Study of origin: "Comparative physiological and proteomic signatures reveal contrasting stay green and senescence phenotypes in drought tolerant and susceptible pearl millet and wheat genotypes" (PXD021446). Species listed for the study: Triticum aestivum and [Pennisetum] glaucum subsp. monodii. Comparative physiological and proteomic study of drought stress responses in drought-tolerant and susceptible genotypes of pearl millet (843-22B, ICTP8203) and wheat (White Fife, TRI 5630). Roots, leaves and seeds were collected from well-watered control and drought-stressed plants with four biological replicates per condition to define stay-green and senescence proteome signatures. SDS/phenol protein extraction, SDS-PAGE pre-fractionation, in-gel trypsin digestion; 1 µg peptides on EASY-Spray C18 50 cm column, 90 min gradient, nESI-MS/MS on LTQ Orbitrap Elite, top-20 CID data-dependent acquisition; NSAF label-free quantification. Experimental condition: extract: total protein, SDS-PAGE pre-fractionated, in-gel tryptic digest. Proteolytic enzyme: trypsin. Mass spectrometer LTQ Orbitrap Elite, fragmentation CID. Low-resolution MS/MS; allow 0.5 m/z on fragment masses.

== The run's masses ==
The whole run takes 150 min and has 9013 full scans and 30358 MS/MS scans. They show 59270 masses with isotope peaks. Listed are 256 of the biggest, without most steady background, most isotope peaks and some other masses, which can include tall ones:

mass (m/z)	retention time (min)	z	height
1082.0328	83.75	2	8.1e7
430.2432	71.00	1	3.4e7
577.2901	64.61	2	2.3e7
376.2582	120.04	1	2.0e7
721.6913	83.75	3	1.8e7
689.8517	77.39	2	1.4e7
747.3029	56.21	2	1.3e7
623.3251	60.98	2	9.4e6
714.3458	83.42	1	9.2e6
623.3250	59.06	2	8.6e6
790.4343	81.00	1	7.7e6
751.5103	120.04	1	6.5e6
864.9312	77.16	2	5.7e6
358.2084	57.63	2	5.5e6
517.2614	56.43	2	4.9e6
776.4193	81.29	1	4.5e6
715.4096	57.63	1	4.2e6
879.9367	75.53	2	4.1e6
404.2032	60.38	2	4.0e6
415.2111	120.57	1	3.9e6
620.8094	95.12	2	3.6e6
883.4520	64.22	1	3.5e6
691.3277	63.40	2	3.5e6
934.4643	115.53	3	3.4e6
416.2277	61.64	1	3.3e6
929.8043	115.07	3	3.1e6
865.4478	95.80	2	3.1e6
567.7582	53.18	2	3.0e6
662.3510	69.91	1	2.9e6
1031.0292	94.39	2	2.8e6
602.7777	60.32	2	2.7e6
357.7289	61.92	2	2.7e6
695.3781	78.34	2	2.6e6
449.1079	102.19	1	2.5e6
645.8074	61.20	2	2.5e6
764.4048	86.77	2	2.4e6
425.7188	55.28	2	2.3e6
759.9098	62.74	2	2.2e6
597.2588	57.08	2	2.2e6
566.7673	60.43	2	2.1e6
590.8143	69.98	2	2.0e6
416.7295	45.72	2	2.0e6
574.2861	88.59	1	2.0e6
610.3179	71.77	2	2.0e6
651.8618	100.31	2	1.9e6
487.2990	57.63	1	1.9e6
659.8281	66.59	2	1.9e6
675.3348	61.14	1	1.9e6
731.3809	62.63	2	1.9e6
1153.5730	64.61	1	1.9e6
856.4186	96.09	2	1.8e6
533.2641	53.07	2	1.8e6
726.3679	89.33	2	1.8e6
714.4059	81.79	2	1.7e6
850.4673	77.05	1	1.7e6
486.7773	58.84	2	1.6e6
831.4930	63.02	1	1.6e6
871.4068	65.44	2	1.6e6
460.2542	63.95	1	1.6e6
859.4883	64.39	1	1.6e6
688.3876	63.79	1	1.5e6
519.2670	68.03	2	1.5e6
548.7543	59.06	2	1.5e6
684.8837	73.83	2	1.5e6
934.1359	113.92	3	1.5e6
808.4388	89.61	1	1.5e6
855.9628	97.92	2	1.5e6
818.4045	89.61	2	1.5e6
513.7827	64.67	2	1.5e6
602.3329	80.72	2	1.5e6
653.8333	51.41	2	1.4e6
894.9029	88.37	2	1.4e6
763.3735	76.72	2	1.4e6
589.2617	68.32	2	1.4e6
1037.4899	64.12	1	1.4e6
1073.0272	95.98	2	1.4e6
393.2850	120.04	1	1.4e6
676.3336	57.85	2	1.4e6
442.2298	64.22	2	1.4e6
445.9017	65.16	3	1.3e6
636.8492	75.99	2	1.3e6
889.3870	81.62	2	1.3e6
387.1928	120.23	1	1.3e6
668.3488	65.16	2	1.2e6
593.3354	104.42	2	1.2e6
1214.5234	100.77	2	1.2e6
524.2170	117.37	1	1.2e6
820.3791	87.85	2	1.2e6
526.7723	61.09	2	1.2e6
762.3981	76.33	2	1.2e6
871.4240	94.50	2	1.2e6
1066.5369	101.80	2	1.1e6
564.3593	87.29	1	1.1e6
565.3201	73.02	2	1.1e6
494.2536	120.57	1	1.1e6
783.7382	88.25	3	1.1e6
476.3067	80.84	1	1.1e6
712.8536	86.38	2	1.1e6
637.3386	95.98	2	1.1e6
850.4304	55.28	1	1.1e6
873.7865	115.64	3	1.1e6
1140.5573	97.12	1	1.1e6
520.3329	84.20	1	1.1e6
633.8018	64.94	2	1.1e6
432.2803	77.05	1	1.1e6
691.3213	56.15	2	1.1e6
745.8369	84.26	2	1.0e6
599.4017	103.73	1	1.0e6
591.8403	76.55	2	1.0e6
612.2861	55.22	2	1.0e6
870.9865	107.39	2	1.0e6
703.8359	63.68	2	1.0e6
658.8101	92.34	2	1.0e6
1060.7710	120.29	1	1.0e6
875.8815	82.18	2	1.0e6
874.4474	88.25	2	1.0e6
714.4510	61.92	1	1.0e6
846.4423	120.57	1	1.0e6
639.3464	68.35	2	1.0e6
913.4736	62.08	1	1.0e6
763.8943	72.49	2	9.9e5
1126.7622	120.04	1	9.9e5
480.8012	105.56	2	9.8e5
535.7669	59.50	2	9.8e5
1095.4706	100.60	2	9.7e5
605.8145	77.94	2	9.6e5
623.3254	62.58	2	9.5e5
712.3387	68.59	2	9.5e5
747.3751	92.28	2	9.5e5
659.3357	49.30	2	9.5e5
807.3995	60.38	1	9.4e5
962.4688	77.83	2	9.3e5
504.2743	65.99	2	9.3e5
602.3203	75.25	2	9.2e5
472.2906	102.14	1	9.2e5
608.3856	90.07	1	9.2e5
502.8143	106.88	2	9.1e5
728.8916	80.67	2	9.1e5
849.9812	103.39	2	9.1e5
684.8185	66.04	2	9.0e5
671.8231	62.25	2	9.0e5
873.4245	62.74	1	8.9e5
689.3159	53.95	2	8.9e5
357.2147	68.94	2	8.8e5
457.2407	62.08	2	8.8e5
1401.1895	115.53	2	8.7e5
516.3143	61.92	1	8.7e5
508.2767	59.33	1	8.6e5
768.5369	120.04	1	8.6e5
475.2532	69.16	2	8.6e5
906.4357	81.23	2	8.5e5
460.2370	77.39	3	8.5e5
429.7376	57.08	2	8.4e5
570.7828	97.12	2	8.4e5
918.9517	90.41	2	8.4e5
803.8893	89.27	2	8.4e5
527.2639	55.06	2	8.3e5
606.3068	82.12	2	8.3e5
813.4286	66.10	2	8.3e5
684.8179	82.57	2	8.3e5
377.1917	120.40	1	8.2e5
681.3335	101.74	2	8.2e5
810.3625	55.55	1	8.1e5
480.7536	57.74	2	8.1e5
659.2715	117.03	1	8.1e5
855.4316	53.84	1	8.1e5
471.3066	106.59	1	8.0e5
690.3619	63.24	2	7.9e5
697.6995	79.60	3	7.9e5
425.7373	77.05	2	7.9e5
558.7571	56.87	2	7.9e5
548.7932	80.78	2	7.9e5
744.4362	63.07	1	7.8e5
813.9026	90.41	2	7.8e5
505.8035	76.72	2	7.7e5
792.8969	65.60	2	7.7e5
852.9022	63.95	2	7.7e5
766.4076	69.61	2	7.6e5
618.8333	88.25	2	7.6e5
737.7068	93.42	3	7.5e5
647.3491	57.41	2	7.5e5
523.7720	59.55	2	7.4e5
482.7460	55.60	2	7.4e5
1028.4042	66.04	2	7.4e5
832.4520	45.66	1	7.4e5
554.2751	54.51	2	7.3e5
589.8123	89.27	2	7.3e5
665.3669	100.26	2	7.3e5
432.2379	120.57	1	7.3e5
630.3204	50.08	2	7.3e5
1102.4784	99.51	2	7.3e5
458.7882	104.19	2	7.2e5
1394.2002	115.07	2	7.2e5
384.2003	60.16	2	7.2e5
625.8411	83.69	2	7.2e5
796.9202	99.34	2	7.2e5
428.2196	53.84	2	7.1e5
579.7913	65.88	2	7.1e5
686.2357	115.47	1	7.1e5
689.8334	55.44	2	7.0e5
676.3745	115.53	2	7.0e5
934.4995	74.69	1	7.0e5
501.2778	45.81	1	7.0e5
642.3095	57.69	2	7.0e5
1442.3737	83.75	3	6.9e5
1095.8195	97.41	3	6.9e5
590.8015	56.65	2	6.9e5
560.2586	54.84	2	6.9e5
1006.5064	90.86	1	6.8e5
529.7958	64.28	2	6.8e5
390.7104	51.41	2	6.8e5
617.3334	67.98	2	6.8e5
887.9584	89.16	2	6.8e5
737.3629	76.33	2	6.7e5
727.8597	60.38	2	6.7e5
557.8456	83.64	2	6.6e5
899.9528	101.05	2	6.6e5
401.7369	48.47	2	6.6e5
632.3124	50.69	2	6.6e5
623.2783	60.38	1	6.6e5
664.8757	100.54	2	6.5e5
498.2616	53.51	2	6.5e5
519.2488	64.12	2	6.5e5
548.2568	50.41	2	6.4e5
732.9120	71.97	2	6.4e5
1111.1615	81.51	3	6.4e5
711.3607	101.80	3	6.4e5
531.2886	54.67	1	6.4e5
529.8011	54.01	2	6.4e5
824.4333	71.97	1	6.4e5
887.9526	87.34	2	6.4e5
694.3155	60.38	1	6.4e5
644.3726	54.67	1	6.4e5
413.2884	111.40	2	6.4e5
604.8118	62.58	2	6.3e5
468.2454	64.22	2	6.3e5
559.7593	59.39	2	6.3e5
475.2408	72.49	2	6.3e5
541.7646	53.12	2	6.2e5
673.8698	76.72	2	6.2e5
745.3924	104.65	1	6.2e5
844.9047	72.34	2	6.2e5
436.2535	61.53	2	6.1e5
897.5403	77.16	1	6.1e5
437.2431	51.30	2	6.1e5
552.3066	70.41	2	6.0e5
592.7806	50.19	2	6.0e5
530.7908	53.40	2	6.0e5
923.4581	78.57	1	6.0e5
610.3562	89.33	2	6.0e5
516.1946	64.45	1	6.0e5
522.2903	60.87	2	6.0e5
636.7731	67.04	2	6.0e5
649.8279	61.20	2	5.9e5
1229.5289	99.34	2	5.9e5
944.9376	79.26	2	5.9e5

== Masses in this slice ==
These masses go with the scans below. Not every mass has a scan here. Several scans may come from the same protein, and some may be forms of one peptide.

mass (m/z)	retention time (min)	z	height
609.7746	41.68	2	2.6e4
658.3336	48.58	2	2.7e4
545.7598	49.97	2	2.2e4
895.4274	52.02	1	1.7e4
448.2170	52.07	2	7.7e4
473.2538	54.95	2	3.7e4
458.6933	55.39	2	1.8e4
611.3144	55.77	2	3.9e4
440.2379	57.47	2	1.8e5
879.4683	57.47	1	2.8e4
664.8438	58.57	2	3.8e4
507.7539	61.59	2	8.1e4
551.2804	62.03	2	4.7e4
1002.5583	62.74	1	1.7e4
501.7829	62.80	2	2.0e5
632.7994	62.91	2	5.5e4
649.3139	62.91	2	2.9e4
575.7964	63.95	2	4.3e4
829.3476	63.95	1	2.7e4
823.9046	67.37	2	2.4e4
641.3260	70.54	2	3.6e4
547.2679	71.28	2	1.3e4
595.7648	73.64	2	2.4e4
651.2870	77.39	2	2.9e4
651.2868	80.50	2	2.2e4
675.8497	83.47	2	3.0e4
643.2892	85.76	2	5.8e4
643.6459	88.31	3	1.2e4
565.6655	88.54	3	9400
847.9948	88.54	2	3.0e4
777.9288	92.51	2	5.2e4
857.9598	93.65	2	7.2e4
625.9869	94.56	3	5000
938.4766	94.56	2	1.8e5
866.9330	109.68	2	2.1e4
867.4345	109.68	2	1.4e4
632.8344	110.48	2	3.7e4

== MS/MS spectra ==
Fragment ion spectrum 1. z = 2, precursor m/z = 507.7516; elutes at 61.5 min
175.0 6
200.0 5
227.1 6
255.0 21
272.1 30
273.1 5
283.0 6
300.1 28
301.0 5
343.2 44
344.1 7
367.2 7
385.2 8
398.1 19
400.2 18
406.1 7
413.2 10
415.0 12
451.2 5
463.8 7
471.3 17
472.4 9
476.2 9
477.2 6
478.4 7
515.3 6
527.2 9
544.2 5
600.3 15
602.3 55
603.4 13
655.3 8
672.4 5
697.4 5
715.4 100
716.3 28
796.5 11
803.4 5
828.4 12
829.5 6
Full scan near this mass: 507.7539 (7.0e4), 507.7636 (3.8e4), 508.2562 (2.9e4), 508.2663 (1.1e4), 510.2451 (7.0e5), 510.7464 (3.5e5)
Ion assignments: 343.2 y3 +PAR; 471.3 y4 +Q; 600.3 y5 +E; 715.4 y6 +D; 828.4 y7 +L; 415.0 y7^2+; 300.1 b2 +WL; 544.2 b4 +DE; 672.4 b5 +Q; 697.4 y6-18; 655.3 b5-17; 272.1 a2; 716.3 y6 isotope; 829.5 y7 isotope
Interpretation: WLDEQPAR (very strong)

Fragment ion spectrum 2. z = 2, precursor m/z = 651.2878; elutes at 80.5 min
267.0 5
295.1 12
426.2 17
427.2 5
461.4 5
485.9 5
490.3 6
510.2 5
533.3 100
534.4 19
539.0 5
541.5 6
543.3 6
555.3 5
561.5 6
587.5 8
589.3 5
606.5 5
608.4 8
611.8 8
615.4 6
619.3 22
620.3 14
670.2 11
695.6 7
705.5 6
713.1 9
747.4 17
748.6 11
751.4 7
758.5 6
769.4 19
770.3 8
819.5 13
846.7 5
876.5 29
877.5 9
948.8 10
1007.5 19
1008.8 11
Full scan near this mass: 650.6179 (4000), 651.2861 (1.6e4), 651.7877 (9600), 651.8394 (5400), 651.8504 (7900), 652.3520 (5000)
Ion assignments: 533.3 y4; 747.4 y6 +DV; 876.5 y7 +E; 1007.5 y8 +M; 295.1 b2 +M[Oxidation]F; 426.2 b3 +M; 555.3 b4 +E; 670.2 b5 +D; 769.4 b6 +V; 615.4 y5-17; 751.4 b6-18; 427.2 b3 isotope; 534.4 y4 isotope; 770.3 b6 isotope; 877.5 y7 isotope
Interpretation: M[Oxidation]FMEDVPNFR (very strong)

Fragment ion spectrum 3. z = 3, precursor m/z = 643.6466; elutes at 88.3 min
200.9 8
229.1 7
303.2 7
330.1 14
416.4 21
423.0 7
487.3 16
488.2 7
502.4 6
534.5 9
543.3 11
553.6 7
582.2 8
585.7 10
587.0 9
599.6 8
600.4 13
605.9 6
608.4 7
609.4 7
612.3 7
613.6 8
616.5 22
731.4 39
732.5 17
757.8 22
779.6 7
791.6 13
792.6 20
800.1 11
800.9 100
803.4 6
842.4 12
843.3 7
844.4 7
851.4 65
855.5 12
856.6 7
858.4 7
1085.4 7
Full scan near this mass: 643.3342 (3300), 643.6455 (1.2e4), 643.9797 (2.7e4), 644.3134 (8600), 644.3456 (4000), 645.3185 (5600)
Ion assignments: 303.2 y2 +QR; 416.4 y3 +L; 616.5 y5 +EA; 731.4 y6 +D; 844.4 y7 +L; 423.0 y7^2+; 851.4 y14^2+; 229.1 b2 +DI; 330.1 b3 +T; 1085.4 b9; 543.3 b9^2+; 757.8 b13^2+; 791.6 y13-18^2+; 487.3 y4 or y8^2+; 842.4 y14-17^2+ or y14-18^2+; 732.5 y6 isotope
Interpretation: DITPDDK[Carbamyl]QELDEALQR (moderate)

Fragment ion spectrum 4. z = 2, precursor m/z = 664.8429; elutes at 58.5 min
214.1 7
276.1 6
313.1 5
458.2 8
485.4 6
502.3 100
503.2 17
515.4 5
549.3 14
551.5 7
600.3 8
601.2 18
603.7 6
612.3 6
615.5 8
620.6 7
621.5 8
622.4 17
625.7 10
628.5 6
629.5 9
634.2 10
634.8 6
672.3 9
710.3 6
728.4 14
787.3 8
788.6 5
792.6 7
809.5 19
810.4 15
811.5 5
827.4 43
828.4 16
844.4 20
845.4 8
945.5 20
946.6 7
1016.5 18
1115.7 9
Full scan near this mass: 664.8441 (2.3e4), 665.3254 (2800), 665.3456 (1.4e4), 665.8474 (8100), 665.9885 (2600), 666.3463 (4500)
Ion assignments: 276.1 y2 +TR; 502.3 y4 +PE; 601.2 y5 +V; 672.3 y6 +A; 787.3 y7 +D; 844.4 y8 +G; 945.5 y9 +T; 1016.5 y10 +A; 1115.7 y11 +V; 615.5 y12^2+ +N; 214.1 b2 +VN; 313.1 b3 +V; 485.4 b5 +AT; 728.4 b8 +GDA; 827.4 b9 +V; 549.3 y11-18^2+; 710.3 b8-18; 809.5 b9-18; 503.2 y4 isotope; 828.4 b9 isotope; 845.4 y8 isotope; 946.6 y9 isotope
Interpretation: VNVATGDAVPETR (very strong)

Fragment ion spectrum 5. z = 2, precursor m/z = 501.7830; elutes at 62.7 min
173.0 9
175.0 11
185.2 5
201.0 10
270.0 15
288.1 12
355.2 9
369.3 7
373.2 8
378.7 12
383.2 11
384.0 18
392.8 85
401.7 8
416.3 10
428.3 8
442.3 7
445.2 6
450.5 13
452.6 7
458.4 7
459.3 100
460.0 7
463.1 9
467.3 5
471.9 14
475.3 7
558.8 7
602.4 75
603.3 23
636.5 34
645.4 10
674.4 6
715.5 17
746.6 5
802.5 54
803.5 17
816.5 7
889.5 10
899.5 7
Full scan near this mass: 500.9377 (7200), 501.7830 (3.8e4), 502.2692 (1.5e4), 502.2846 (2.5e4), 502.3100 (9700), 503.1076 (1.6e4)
Ion assignments: 175.0 y1 +R; 416.3 y3 +QL; 602.4 y5 +DA; 802.5 y7 +SI; 401.7 y7^2+; 889.5 y8 +S; 445.2 y8^2+; 201.0 b2 +LS; 392.8 y7-18^2+; 383.2 b4-18; 173.0 a2; 373.2 a4; 270.0 b3-18 or y2-18; 288.1 b3 or y2; 715.5 y6 or b7; 603.3 y5 isotope; 803.5 y7 isotope
Interpretation: LSSIDAQLR (very strong)

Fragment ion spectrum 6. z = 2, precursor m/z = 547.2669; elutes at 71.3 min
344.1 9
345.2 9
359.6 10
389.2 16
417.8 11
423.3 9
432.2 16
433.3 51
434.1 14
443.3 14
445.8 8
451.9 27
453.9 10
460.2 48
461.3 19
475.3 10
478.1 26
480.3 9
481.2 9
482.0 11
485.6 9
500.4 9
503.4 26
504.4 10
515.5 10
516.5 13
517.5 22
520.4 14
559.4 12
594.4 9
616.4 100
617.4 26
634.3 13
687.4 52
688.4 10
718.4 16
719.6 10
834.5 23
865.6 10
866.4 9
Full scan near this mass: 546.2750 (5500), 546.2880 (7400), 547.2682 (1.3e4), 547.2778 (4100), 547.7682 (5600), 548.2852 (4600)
Ion assignments: 345.2 y3 +VAR; 559.4 y5 +VD; 616.4 y6 +G; 687.4 y7 +A; 834.5 y8 +F; 417.8 y8^2+; 634.3 b7; 389.2 b4-18; 460.2 y4 or b5-18; 617.4 y6 isotope; 688.4 y7 isotope
Interpretation: DGSFAGVDVAR (very strong)

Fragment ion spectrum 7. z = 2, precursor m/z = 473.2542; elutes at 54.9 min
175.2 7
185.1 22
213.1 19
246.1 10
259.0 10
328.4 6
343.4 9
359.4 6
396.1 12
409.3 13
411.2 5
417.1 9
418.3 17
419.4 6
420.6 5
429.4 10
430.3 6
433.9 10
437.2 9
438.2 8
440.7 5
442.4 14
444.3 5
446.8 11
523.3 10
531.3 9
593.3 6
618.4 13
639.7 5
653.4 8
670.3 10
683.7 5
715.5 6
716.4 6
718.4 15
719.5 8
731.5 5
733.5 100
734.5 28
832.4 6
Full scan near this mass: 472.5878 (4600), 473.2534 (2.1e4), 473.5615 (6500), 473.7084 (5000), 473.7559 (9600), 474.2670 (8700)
Ion assignments: 175.2 y1 +R; 418.3 y3 +QD; 531.3 y4 +L; 618.4 y5 +S; 733.5 y6 +D; 832.4 y7 +V; 328.4 b3 +IVD; 715.5 y6-18; 716.4 y6-17; 419.4 y3 isotope; 734.5 y6 isotope
Interpretation: IVDSLQDR (very strong)

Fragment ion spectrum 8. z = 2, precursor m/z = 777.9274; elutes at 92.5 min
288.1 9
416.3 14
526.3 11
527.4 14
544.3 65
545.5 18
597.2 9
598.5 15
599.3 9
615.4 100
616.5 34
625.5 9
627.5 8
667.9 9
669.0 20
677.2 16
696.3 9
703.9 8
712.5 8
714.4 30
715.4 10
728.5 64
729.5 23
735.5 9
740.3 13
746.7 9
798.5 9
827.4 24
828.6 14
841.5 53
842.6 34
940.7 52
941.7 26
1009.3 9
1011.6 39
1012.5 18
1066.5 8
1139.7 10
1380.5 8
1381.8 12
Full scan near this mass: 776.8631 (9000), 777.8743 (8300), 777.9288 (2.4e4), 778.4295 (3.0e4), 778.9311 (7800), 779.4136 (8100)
Ion assignments: 416.3 y3 +QLR; 615.4 y5 +AQ; 728.5 y6 +L; 841.5 y7 +L; 940.7 y8 +V; 714.4 b7; 827.4 b8 +L; 1139.7 b11 +LAQ; 527.4 y4-17; 598.5 y5-17; 669.0 y12-18^2+; 526.3 b5-18; 597.2 b6-18; 696.3 b7-18; 288.1 a3 or y2; 544.3 y4 or b5; 1011.6 b10 or y9; 616.5 y5 isotope; 715.4 b7 isotope; 729.5 y6 isotope; 828.6 b8 isotope; 842.6 y7 isotope; 941.7 y8 isotope
Interpretation: AEDLDAVLLAQQLR (very strong)

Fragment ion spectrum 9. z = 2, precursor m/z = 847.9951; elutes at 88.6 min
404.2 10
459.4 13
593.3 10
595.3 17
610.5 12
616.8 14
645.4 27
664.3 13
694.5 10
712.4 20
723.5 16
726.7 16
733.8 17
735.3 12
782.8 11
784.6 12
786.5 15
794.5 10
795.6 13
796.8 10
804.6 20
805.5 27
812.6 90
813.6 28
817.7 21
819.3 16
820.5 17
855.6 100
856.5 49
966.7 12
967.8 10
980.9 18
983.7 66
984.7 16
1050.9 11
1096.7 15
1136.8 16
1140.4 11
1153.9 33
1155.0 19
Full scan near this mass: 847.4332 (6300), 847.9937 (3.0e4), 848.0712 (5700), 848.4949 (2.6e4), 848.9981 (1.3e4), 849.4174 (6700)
Ion assignments: 459.4 y3 +K[Carbamyl]LR; 645.4 y5 +GE; 855.6 y7 +PL; 983.7 y8 +Q; 1096.7 y9 +L; 1153.9 y10 +G; 735.3 y13^2+ +VSE; 712.4 b7; 966.7 y8-17; 694.5 b7-18; 856.5 y7 isotope; 984.7 y8 isotope; 1155.0 y10 isotope
Interpretation: LLVSEGLQPLGEK[Carbamyl]LR (strong)

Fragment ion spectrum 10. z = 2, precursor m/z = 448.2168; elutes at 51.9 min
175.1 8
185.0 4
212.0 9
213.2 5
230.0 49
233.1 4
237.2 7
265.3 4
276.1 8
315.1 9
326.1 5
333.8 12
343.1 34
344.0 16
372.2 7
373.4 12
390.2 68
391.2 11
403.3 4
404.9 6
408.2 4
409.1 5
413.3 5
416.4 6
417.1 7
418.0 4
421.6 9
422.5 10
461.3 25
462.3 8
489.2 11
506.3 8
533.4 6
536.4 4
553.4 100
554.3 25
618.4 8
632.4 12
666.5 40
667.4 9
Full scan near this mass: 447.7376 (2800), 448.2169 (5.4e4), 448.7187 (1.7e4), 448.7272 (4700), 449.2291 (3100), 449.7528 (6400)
Ion assignments: 175.1 y1 +R; 276.1 y2 +T; 390.2 y3 +N; 553.4 y4 +Y; 666.5 y5 +L; 333.8 y5^2+; 230.0 b2 +DN; 343.1 b3 +L; 506.3 b4 +Y; 372.2 y3-18; 212.0 b2-18; 326.1 b3-17; 489.2 b4-17; 315.1 a3; 391.2 y3 isotope; 554.3 y4 isotope; 667.4 y5 isotope
Interpretation: DNLYNTR (very strong)

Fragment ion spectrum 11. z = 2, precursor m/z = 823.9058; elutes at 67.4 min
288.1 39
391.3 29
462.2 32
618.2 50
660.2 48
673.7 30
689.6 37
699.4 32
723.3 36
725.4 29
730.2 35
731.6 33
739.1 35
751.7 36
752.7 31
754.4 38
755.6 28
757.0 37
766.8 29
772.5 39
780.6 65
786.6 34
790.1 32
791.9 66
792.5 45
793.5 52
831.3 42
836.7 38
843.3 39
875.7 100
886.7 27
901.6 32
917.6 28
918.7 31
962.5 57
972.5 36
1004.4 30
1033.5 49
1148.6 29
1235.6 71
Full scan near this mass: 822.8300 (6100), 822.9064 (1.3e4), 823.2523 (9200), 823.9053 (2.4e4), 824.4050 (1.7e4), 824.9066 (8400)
Ion assignments: 391.3 y3 +SER; 462.2 y4 +A; 689.6 y6 +QV; 875.7 y8 +AD; 962.5 y9 +S; 1033.5 y10 +A; 1148.6 y11 +D; 1235.6 y12 +S; 739.1 y14^2+ +LQ; 772.5 b8; 843.3 b9 +A; 673.7 y13-18^2+
Interpretation: GLLQSDASADQVASER (very strong)

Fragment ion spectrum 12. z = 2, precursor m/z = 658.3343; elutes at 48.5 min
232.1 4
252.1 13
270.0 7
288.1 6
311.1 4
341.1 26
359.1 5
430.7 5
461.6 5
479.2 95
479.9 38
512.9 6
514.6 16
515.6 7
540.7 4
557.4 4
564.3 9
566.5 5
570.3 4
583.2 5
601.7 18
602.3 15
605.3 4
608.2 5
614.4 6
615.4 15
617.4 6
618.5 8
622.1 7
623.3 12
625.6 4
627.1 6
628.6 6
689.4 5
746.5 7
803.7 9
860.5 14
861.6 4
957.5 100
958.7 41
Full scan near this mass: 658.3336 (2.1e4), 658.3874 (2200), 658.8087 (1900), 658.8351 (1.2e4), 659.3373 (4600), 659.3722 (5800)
Ion assignments: 602.3 y5; 689.4 y6 +S; 746.5 y7 +G; 803.7 y8 +G; 860.5 y9 +G; 430.7 y9^2+; 957.5 y10 +P; 479.2 y10^2+; 514.6 y11^2+ +A; 601.7 y13^2+ +SS; 288.1 b3 +[Acetyl]-ASS; 359.1 b4 +A; 570.3 b7 +PGG; 627.1 b8 +G; 270.0 b3-18; 341.1 b4-18; 861.6 y9 isotope; 958.7 y10 isotope
Interpretation: [Acetyl]-ASSAPGGGSGKIER (very strong)

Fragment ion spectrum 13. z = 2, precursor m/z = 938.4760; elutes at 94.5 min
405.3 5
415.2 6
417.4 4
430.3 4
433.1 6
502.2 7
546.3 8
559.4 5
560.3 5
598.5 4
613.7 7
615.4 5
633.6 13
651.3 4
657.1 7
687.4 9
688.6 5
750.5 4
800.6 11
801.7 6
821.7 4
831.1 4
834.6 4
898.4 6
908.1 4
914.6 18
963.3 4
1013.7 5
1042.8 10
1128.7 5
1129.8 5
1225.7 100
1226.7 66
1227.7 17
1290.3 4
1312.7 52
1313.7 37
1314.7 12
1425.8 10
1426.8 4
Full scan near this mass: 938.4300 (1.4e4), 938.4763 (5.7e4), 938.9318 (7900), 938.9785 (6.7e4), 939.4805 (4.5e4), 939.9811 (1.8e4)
Ion assignments: 430.3 y4; 559.4 y5 +E; 687.4 y6 +Q; 800.6 y7 +L; 914.6 y8 +N; 1013.7 y9 +V; 1128.7 y10 +D; 1225.7 y11 +P; 1312.7 y12 +S; 657.1 y12^2+; 1425.8 y13 +L; 651.3 b6; 433.1 b4-18; 546.3 b5-18; 801.7 y7 isotope; 1226.7 y11 isotope; 1313.7 y12 isotope; 1426.8 y13 isotope
Interpretation: ESSFLSPDVNLQELAAR (very strong)

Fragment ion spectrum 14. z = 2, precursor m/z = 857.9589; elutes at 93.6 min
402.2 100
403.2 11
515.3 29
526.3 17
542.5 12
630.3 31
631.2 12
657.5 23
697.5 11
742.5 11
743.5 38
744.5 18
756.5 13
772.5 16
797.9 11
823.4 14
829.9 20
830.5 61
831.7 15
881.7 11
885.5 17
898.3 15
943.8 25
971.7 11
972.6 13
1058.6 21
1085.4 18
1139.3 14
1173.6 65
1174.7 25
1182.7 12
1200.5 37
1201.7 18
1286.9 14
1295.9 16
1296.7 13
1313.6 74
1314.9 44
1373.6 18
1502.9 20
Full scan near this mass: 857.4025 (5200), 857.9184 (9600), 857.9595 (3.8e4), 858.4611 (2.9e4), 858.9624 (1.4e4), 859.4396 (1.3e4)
Ion assignments: 402.2 y4; 515.3 y5 +I; 630.3 y6 +D; 743.5 y7 +L; 830.5 y8 +S; 943.8 y9 +L; 1058.6 y10 +D; 1173.6 y11 +D; 1286.9 y12 +L; 1373.6 y13 +S; 1502.9 y14 +E; 542.5 b5; 657.5 b6 +D; 772.5 b7 +D; 885.5 b8 +L; 972.6 b9 +S; 1085.4 b10 +L; 1200.5 b11 +D; 1313.6 b12 +I; 1182.7 b11-18; 403.2 y4 isotope; 631.2 y6 isotope; 744.5 y7 isotope; 831.7 y8 isotope; 1174.7 y11 isotope; 1201.7 b11 isotope
Interpretation: IVESLDDLSLDIPSAK (very strong)

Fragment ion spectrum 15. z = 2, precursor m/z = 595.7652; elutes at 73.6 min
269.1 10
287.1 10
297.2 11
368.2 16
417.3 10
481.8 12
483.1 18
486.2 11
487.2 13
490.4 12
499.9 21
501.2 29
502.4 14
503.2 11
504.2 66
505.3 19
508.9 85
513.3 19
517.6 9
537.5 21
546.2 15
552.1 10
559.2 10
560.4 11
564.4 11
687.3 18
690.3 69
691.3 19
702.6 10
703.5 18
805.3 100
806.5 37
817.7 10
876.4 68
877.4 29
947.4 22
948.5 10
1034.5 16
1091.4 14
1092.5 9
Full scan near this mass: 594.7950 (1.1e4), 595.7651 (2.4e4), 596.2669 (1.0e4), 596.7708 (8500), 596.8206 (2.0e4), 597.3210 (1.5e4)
Ion assignments: 417.3 y3 +NHF; 504.2 y4 +S; 690.3 y5 +W; 805.3 y6 +D; 876.4 y7 +A; 947.4 y8 +A; 1034.5 y9 +S; 1091.4 y10 +G; 546.2 y10^2+; 501.2 b6; 687.3 b7 +W; 513.3 b10^2+ +SNH; 486.2 y4-18; 487.2 y4-17; 508.9 y9-18^2+; 297.2 b4-18; 368.2 b5-18; 483.1 b6-18; 287.1 a4; 505.3 y4 isotope; 691.3 y5 isotope; 806.5 y6 isotope; 877.4 y7 isotope; 948.5 y8 isotope; 1092.5 y10 isotope
Interpretation: VGSAADWSNHF (very strong)

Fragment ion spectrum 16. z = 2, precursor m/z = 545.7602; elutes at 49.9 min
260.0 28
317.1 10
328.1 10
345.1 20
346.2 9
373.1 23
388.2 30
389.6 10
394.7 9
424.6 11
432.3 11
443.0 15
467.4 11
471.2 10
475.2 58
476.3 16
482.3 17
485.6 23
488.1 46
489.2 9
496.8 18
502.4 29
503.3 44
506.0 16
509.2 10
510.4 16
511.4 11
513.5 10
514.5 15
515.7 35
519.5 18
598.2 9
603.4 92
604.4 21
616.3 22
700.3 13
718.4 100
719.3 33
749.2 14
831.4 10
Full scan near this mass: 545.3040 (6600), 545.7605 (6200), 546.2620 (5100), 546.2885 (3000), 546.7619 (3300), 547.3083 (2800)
Ion assignments: 317.1 y3 +AAR; 388.2 y4 +A; 475.2 y5 +S; 603.4 y7 +GA; 718.4 y8 +D; 831.4 y9 +L; 502.4 y11^2+ +GD; 260.0 b3 +SGD; 373.1 b4 +L; 488.1 b5 +D; 616.3 b7 +GA; 700.3 y8-18; 598.2 b7-18; 345.1 a4; 476.3 y5 isotope; 489.2 b5 isotope; 604.4 y7 isotope; 719.3 y8 isotope
Interpretation: SGDLDGASAAAR (very strong)

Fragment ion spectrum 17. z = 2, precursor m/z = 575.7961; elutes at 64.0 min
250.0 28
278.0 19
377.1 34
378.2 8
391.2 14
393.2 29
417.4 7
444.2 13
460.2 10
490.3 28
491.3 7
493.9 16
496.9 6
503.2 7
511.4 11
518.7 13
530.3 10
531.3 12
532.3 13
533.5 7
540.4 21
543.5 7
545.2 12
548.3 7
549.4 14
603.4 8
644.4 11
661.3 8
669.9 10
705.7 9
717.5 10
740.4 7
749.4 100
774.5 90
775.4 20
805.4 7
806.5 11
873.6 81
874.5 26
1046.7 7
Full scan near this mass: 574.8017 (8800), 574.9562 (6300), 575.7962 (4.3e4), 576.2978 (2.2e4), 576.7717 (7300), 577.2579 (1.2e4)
Ion assignments: 391.2 y3 +ESR; 490.3 y4 +V; 603.4 y5 +I; 717.5 y6 +N; 774.5 y7 +G; 873.6 y8 +V; 518.7 y9^2+ +Y; 278.0 b2 +NY; 377.1 b3 +V; 548.3 b5 +GN; 661.3 b6 +I; 417.4 b4-17; 530.3 b5-18; 531.3 b5-17; 644.4 b6-17; 250.0 a2; 378.2 b3 isotope; 491.3 y4 isotope; 775.4 y7 isotope; 874.5 y8 isotope
Interpretation: NYVGNIVESR (very strong)

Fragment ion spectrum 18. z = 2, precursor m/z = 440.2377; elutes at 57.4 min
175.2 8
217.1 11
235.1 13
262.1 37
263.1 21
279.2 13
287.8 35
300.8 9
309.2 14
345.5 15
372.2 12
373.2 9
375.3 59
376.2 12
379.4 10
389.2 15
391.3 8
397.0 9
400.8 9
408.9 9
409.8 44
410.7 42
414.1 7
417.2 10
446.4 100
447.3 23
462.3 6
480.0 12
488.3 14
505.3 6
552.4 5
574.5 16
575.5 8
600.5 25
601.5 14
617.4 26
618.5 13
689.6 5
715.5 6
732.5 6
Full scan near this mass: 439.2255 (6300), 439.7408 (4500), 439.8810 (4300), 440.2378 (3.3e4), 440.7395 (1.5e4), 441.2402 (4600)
Ion assignments: 175.2 y1 +R; 262.1 y2 +S; 375.3 y3 +L; 446.4 y4 +A; 617.4 y5 +K[Carbamyl]; 309.2 y5^2+; 732.5 y6 +D; 263.1 b2 +FD; 505.3 b4 +K[Carbamyl]A; 715.5 y6-17; 417.2 b3-17; 488.3 b4-17; 235.1 a2; 600.5 b5-18 or y5-17; 376.2 y3 isotope; 447.3 y4 isotope
Interpretation: FDK[Carbamyl]ALSR (strong)

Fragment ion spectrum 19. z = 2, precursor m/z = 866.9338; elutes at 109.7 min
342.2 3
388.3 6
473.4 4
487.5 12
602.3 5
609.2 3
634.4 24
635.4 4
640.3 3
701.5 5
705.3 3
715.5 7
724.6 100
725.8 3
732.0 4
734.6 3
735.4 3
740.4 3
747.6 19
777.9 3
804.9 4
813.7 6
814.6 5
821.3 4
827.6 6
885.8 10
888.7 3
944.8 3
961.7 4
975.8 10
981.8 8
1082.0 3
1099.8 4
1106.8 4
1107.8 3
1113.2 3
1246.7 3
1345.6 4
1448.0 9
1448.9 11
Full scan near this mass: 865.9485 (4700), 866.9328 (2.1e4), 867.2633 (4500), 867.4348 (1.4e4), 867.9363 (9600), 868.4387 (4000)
Ion assignments: 388.3 y4; 487.5 y5 +V; 634.4 y6 +F; 747.6 y7 +L; 975.8 y9 +EV; 1106.8 y10 +M; 1448.0 y13 +PDE; 724.6 y13^2+; 1099.8 b10; 1246.7 b11 +F; 740.4 b7-18; 635.4 y6 isotope; 1107.8 y10 isotope
Interpretation: DGIPDEMEVLFVGGVR (strong)

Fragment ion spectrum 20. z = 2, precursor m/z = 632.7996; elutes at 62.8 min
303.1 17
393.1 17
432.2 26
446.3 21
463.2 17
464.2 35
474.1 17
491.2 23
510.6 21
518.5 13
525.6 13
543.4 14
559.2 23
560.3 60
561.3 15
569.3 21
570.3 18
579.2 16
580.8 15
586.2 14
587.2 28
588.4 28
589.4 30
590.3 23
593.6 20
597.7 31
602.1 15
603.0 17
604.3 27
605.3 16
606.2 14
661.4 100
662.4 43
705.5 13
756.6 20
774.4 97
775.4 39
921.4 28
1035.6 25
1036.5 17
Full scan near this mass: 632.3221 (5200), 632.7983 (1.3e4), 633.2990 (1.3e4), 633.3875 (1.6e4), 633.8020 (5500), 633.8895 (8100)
Ion assignments: 303.1 y2 +QR; 432.2 y3 +E; 560.3 y4 +Q; 661.4 y5 +T; 774.4 y6 +L; 921.4 y7 +F; 1035.6 y9 +GG; 518.5 y9^2+; 491.2 b5; 604.3 b6 +L; 474.1 b5-17; 586.2 b6-18; 587.2 b6-17; 463.2 a5; 561.3 y4 isotope; 662.4 y5 isotope; 775.4 y6 isotope; 1036.5 y9 isotope
Interpretation: NDGGFLTQEQR (very strong)

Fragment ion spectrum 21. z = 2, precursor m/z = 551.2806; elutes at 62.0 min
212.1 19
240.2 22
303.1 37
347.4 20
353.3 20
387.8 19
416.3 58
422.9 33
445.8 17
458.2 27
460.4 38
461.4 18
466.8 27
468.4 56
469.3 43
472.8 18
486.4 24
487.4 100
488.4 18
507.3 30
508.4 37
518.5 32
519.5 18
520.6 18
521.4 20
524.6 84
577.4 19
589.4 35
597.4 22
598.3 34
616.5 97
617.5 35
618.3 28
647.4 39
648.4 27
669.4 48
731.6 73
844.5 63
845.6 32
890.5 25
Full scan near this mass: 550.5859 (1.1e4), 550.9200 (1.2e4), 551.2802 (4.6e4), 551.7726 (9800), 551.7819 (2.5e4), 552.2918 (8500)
Ion assignments: 416.3 y3 +LQR; 487.4 y4 +A; 616.5 y5 +E; 731.6 y6 +D; 844.5 y7 +L; 422.9 y7^2+; 486.4 b4; 240.2 b2-18; 353.3 b3-18; 597.4 b5-18; 669.4 b6-17; 488.4 y4 isotope; 617.5 y5 isotope; 845.6 y7 isotope
Interpretation: QELDEALQR (strong); alternatively QEIDEALQR (very weak)
Mass alone cannot separate the I and L versions.

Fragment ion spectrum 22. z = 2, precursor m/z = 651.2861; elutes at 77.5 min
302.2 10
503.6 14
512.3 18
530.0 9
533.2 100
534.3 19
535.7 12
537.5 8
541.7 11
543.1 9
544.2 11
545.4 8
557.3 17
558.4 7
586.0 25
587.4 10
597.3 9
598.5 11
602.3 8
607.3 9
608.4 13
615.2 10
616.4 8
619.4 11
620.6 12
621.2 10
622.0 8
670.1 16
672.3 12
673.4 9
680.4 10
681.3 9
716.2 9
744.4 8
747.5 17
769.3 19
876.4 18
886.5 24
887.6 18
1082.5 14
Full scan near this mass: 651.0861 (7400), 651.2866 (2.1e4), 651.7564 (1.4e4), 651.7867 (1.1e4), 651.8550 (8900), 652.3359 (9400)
Same precursor as scan 2, but 3 min earlier. A modification may sit on another residue here, which would move the fragments between the two sites. Shared peaks include scan 2's b5, b6, y4, y6 and y7.
Ion assignments: 533.2 y4; 747.5 y6 +DV; 876.4 y7 +E; 512.3 y8^2+ +M[Oxidation]; 586.0 y9^2+ +F; 670.1 b5; 769.3 b6 +V; 615.2 y5-17; 534.3 y4 isotope
Interpretation: MFM[Oxidation]EDVPNFR (strong)

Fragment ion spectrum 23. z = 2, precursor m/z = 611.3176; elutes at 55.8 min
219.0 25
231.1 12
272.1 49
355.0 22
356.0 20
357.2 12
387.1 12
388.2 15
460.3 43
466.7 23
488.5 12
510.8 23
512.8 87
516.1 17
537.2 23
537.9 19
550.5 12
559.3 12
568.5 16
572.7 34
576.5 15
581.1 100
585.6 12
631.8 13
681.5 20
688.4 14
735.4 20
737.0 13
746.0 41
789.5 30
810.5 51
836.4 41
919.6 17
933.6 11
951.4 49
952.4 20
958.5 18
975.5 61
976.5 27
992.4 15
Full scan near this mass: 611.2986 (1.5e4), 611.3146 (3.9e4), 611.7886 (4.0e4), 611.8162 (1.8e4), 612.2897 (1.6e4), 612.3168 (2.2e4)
Ion assignments: 388.2 y3 +NVR; 559.3 y4 +K[Carbamyl]; 688.4 y5 +E; 789.5 y6 +T; 975.5 y8 +GE; 488.5 y8^2+; 537.9 y9^2+ +V; 958.5 y8-17; 516.1 b5-18; 219.0 a2; 976.5 y8 isotope
Interpretation: FVGETEK[Carbamyl]NVR (strong)

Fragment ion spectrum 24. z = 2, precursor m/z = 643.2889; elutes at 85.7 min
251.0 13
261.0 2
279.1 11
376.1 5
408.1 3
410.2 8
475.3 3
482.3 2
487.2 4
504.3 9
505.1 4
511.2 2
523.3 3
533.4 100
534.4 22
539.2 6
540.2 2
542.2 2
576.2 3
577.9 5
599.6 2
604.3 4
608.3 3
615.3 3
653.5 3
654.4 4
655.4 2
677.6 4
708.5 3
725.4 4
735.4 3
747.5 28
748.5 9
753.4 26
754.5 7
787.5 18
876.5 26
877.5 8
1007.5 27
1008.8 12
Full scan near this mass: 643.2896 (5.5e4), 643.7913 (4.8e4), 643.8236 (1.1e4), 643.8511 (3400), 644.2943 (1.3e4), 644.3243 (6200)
Against scan 22, this peptide measures about 15.99 Da lighter. Shared peaks include that scan's y4, y6 and y7. Moved by the same mass, divided by the ion's charge: that scan's b5 to 654.4, b6 to 753.4, y8^2+ to 504.3, y9^2+ to 577.9.
Ion assignments: 533.4 y4; 747.5 y6 +DV; 876.5 y7 +E; 1007.5 y8 +M; 504.3 y8^2+; 577.9 y9^2+ +F; 279.1 b2 +MF; 410.2 b3 +M; 539.2 b4 +E; 654.4 b5 +D; 753.4 b6 +V; 615.3 y5-17; 735.4 b6-18; 511.2 a4; 725.4 a6; 534.4 y4 isotope; 540.2 b4 isotope; 748.5 y6 isotope; 754.5 b6 isotope; 877.5 y7 isotope
Interpretation: MFMEDVPNFR (very strong)

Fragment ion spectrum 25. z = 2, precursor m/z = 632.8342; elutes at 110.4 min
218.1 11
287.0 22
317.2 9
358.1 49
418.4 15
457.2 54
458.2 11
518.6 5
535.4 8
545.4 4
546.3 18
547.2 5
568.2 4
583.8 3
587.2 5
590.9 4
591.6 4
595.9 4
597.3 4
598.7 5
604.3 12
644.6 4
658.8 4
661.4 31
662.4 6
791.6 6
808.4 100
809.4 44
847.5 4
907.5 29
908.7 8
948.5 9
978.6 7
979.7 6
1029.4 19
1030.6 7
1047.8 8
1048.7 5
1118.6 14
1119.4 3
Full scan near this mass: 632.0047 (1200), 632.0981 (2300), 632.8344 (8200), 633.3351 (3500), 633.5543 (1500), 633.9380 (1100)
Ion assignments: 218.1 y2 +AK; 317.2 y3 +V; 418.4 y4 +T; 546.3 y5 +Q; 661.4 y6 +D; 808.4 y7 +F; 907.5 y8 +V; 978.6 y9 +A; 287.0 b2 +[Acetyl]-ML; 358.1 b3 +A; 457.2 b4 +V; 604.3 b5 +F; 847.5 b7 +DQ; 948.5 b8 +T; 1047.8 b9 +V; 1118.6 b10 +A; 1029.4 b9-18; 458.2 b4 isotope; 547.2 y5 isotope; 662.4 y6 isotope; 809.4 y7 isotope; 908.7 y8 isotope; 1048.7 b9 isotope; 1119.4 b10 isotope
Interpretation: [Acetyl]-MLAVFDQTVAK (very strong)

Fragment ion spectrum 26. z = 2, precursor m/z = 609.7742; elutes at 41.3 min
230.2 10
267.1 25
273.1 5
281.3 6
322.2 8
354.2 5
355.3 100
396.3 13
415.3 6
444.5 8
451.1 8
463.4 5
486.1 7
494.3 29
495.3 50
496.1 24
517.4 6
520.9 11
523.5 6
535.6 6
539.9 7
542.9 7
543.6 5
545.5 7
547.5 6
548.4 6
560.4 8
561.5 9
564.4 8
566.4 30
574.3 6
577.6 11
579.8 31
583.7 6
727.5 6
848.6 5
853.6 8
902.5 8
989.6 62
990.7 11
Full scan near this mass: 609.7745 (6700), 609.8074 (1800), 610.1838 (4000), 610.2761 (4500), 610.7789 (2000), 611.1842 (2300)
Ion assignments: 322.2 y2 +M[Oxidation]R; 451.1 y3 +E; 566.4 y4 +D; 396.3 y6^2+ +PQ; 989.6 y8 +PT; 495.3 y8^2+; 230.2 b2 +TQ; 990.7 y8 isotope
Interpretation: TQPTPQDEM[Oxidation]R (very strong)

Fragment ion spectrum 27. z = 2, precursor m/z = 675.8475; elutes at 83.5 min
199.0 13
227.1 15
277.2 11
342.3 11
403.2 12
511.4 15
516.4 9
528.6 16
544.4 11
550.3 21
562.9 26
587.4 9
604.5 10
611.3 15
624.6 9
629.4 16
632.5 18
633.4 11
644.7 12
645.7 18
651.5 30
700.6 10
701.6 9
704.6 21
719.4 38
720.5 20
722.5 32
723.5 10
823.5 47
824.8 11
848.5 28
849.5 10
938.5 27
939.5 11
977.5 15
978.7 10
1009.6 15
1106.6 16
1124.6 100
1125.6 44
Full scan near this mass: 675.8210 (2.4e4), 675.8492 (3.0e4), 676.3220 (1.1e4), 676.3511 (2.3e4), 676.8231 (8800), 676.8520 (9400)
Ion assignments: 403.2 y3 +LDR; 550.3 y4 +F; 651.5 y5 +T; 722.5 y6 +A; 823.5 y7 +T; 938.5 y8 +D; 1009.6 y9 +A; 1124.6 y10 +D; 562.9 y10^2+; 227.1 b2 +LI; 342.3 b3 +D; 629.4 b6 +ADT; 511.4 b5-17; 611.3 b6-18; 723.5 y6 isotope; 939.5 y8 isotope; 1125.6 y10 isotope
Interpretation: LIDADTATFLDR (very strong)

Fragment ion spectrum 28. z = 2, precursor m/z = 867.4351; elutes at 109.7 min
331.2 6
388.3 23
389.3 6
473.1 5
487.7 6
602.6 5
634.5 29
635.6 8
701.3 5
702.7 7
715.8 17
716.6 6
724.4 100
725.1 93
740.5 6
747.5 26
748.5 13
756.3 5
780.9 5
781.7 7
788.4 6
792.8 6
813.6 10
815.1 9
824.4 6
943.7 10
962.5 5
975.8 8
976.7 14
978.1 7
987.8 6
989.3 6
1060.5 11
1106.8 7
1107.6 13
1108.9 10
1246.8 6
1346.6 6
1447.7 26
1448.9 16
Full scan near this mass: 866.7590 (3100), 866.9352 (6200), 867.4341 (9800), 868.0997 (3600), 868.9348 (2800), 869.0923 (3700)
Ion assignments: 331.2 y3 +GVR; 388.3 y4 +G; 634.5 y6 +FV; 747.5 y7 +L; 975.8 y9 +EV; 1106.8 y10 +M; 1447.7 y13 +PDE; 724.4 y13^2+; 780.9 y14^2+ +I; 1246.8 b11; 740.5 b7-18; 389.3 y4 isotope; 635.6 y6 isotope; 748.5 y7 isotope
Interpretation: DGIPDEMEVLFVGGVR with an M+1 precursor (very strong)

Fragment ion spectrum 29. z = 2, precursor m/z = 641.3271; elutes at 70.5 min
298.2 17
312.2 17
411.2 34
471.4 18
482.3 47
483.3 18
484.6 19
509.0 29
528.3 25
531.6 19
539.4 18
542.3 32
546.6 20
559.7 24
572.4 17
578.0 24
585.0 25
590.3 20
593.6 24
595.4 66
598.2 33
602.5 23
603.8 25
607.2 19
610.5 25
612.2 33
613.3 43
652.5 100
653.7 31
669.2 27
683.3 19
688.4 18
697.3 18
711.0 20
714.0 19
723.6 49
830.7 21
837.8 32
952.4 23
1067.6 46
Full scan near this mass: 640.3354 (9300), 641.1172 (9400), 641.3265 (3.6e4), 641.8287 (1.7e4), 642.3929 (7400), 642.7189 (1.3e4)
Ion assignments: 298.2 y3 +AAH; 411.2 y4 +L; 482.3 y5 +A; 595.4 y6 +L; 652.5 y7 +G; 723.6 y8 +A; 837.8 y9 +N; 952.4 y10 +D; 1067.6 y11 +D; 585.0 y12^2+ +T; 312.2 b3-18; 542.3 b5-17; 483.3 y5 isotope
Interpretation: LTDDNAGLALAAH (very strong)

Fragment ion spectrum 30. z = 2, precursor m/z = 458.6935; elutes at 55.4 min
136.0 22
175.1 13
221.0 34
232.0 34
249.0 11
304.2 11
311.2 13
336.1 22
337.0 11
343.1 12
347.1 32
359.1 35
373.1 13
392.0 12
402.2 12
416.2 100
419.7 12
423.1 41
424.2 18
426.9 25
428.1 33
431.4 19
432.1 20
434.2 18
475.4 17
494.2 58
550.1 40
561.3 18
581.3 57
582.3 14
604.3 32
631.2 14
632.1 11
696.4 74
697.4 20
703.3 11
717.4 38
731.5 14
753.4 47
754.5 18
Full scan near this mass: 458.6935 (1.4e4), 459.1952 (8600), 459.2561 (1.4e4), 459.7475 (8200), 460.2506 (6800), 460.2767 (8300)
Ion assignments: 175.1 y1 +R; 232.0 y2 +G; 347.1 y3 +D; 494.2 y4 +F; 581.3 y5 +S; 696.4 y6 +D; 753.4 y7 +G; 221.0 b2 +YG; 336.1 b3 +D; 423.1 b4 +S; 582.3 y5 isotope; 697.4 y6 isotope; 754.5 y7 isotope
Interpretation: YGDSFDGR (very strong)

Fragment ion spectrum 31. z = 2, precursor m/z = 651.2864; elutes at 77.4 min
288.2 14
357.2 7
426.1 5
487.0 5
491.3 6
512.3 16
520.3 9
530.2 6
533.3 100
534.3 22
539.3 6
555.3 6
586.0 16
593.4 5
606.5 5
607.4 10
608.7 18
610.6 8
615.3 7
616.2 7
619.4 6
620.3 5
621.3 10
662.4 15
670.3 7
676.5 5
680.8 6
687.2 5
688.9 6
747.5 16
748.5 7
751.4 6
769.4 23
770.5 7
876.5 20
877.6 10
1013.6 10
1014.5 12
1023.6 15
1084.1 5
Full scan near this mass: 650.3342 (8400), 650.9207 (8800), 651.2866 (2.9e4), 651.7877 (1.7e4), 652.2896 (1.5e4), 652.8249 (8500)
The same precursor as scan 22 and at about the same time. The peaks in common include that scan's b5, b6, y4, y6, y7, y8^2+ and y9^2+.
Ion assignments: 533.3 y4; 747.5 y6 +DV; 876.5 y7 +E; 1023.6 y8 +M[Oxidation]; 512.3 y8^2+; 586.0 y9^2+ +F; 555.3 b4; 670.3 b5 +D; 769.4 b6 +V; 751.4 b6-18; 534.3 y4 isotope; 748.5 y6 isotope; 770.5 b6 isotope; 877.6 y7 isotope
Interpretation: MFM[Oxidation]EDVPNFR (very strong)

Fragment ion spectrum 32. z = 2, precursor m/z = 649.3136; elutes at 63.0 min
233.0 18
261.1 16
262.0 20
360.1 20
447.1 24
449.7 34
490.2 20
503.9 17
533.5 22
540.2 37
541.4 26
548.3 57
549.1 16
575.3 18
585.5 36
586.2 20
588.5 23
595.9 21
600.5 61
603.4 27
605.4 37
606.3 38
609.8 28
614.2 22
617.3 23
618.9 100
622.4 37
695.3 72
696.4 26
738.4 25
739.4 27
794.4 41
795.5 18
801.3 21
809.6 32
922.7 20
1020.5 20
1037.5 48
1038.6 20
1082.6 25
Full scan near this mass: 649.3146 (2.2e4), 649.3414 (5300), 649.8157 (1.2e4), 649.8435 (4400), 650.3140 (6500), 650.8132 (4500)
Ion assignments: 360.1 y3 +GQR; 447.1 y4 +S; 548.3 y5 +T; 695.3 y6 +M[Oxidation]; 794.4 y7 +V; 1037.5 y9 +DQ; 261.1 b2 +FL; 603.4 b5 +DQV; 1020.5 y9-17; 575.3 a5; 549.1 y5 isotope; 696.4 y6 isotope; 795.5 y7 isotope; 1038.6 y9 isotope
Interpretation: FLDQVM[Oxidation]TSGQR (very strong)

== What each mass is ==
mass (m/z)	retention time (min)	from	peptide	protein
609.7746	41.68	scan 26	TQPTPQDEM[Oxidation]R	phosphoenolpyruvate carboxylase (A0A3B6LL76)
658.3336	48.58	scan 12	[Acetyl]-ASSAPGGGSGKIER	phosphoenolpyruvate carboxylase (A0A3B6LL76)
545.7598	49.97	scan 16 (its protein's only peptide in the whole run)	SGDLDGASAAAR	Pentacotripeptide-repeat region of PRORP domain-containing protein (A0A3B6BYR8) (rests on one peptide)
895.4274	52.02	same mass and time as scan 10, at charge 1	DNLYNTR	phosphoenolpyruvate carboxylase (A0A3B6LL76)
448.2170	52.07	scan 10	DNLYNTR	phosphoenolpyruvate carboxylase (A0A3B6LL76)
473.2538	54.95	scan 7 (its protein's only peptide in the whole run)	IVDSLQDR	PFK (rests on one peptide)
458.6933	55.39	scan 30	YGDSFDGR	a variant or close relative of Ferredoxin--NADP reductase, chloroplastic (A0A3B6N0D0)
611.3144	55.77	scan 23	FVGETEK[Carbamyl]NVR	Vesicle-fusing ATPase (A0A3B5Y5D9)
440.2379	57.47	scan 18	FDK[Carbamyl]ALSR	Ferredoxin--NADP reductase, chloroplastic (A0A3B6N0D0)
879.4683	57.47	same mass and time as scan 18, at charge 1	FDK[Carbamyl]ALSR	Ferredoxin--NADP reductase, chloroplastic (A0A3B6N0D0)
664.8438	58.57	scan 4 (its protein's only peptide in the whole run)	VNVATGDAVPETR	Conserved oligomeric Golgi complex subunit 7 (A0A3B6TWY3) (rests on one peptide)
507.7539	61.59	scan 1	WLDEQPAR	Glycosyltransferase (A0A9R1N984)
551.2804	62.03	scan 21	QELDEALQR	phosphoenolpyruvate carboxylase (A0A3B6LL76)
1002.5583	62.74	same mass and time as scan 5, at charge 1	LSSIDAQLR	phosphoenolpyruvate carboxylase (A0A3B6LL76)
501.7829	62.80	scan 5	LSSIDAQLR	phosphoenolpyruvate carboxylase (A0A3B6LL76)
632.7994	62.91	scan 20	NDGGFLTQEQR	MI domain-containing protein (A0A3B6TSY3)
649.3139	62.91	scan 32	FLDQVM[Oxidation]TSGQR	Vesicle-fusing ATPase (A0A3B5Y5D9)
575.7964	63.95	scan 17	NYVGNIVESR	Uncharacterized protein (W5ET99)
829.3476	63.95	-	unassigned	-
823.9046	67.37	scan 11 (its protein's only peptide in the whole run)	GLLQSDASADQVASER	4-aminobutyrate--pyruvate transaminase (A0A9R1M855) (rests on one peptide)
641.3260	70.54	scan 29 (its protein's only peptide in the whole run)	LTDDNAGLALAAH	Acireductone dioxygenase (A0A3B6NQA1) (rests on one peptide)
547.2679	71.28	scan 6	DGSFAGVDVAR	a variant or close relative of Glycosyltransferase (A0A9R1N984)
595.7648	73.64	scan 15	VGSAADWSNHF	DUF3700 domain-containing protein (A0A3B6MWE3)
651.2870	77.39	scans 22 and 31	MFM[Oxidation]EDVPNFR	Ferredoxin--NADP reductase, chloroplastic (A0A3B6N0D0)
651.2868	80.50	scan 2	M[Oxidation]FMEDVPNFR	Ferredoxin--NADP reductase, chloroplastic (A0A3B6N0D0)
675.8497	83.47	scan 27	LIDADTATFLDR	MI domain-containing protein (A0A3B6TSY3)
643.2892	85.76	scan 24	MFMEDVPNFR	Ferredoxin--NADP reductase, chloroplastic (A0A3B6N0D0)
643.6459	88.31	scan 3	DITPDDK[Carbamyl]QELDEALQR (uncertain)	phosphoenolpyruvate carboxylase (A0A3B6LL76), if the peptide is right
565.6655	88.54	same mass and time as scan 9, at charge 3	LLVSEGLQPLGEK[Carbamyl]LR	phosphoenolpyruvate carboxylase (A0A3B6LL76)
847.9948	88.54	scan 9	LLVSEGLQPLGEK[Carbamyl]LR	phosphoenolpyruvate carboxylase (A0A3B6LL76)
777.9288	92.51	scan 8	AEDLDAVLLAQQLR	Vesicle-fusing ATPase (A0A3B5Y5D9)
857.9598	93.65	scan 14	IVESLDDLSLDIPSAK	MI domain-containing protein (A0A3B6TSY3)
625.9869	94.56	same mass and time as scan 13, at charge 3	ESSFLSPDVNLQELAAR	Vesicle-fusing ATPase (A0A3B5Y5D9)
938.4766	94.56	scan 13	ESSFLSPDVNLQELAAR	Vesicle-fusing ATPase (A0A3B5Y5D9)
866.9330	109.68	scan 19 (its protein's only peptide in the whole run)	DGIPDEMEVLFVGGVR	alpha,alpha-trehalose-phosphate synthase (UDP-forming) (A0A9R1FKZ5) (rests on one peptide)
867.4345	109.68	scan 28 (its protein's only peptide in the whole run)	DGIPDEMEVLFVGGVR with an M+1 precursor	alpha,alpha-trehalose-phosphate synthase (UDP-forming) (A0A9R1FKZ5) (rests on one peptide)
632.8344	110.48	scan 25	[Acetyl]-MLAVFDQTVAK	DUF3700 domain-containing protein (A0A3B6MWE3)

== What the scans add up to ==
- Scans 1 and 6: 2 peptides of Glycosyltransferase (CFC21_106094, A0A9R1N984, Triticum aestivum) or of its close relatives.
- Scans 2, 18, 22, 24, 30 and 31: 3 peptides of Ferredoxin--NADP reductase, chloroplastic (LOC123123096, A0A3B6N0D0, Triticum aestivum) or of its close relatives.
- Scans 5, 9, 10, 12, 21 and 26: 6 peptides of phosphoenolpyruvate carboxylase (LOC543328, A0A3B6LL76, Triticum aestivum). These scans cover residues 2-24, 213-221, 235-244, 381-387 and 848-862 of its 972 residues. Scan 3 may belong here too.
- Scans 8, 13, 23 and 32: 4 peptides of Vesicle-fusing ATPase (LOC123063420, A0A3B5Y5D9, Triticum aestivum). These scans cover residues 123-136, 139-149, 298-307 and 420-436 of its 747 residues.
- Scans 14, 20 and 27: 3 peptides of MI domain-containing protein (LOC123169343, A0A3B6TSY3, Triticum aestivum). These scans cover residues 6-16, 104-115 and 384-399 of its 720 residues.
- Scans 15 and 25: 2 peptides of DUF3700 domain-containing protein (A0A3B6MWE3, Triticum aestivum). These scans cover residues 1-11 and 242-252 of its 252 residues.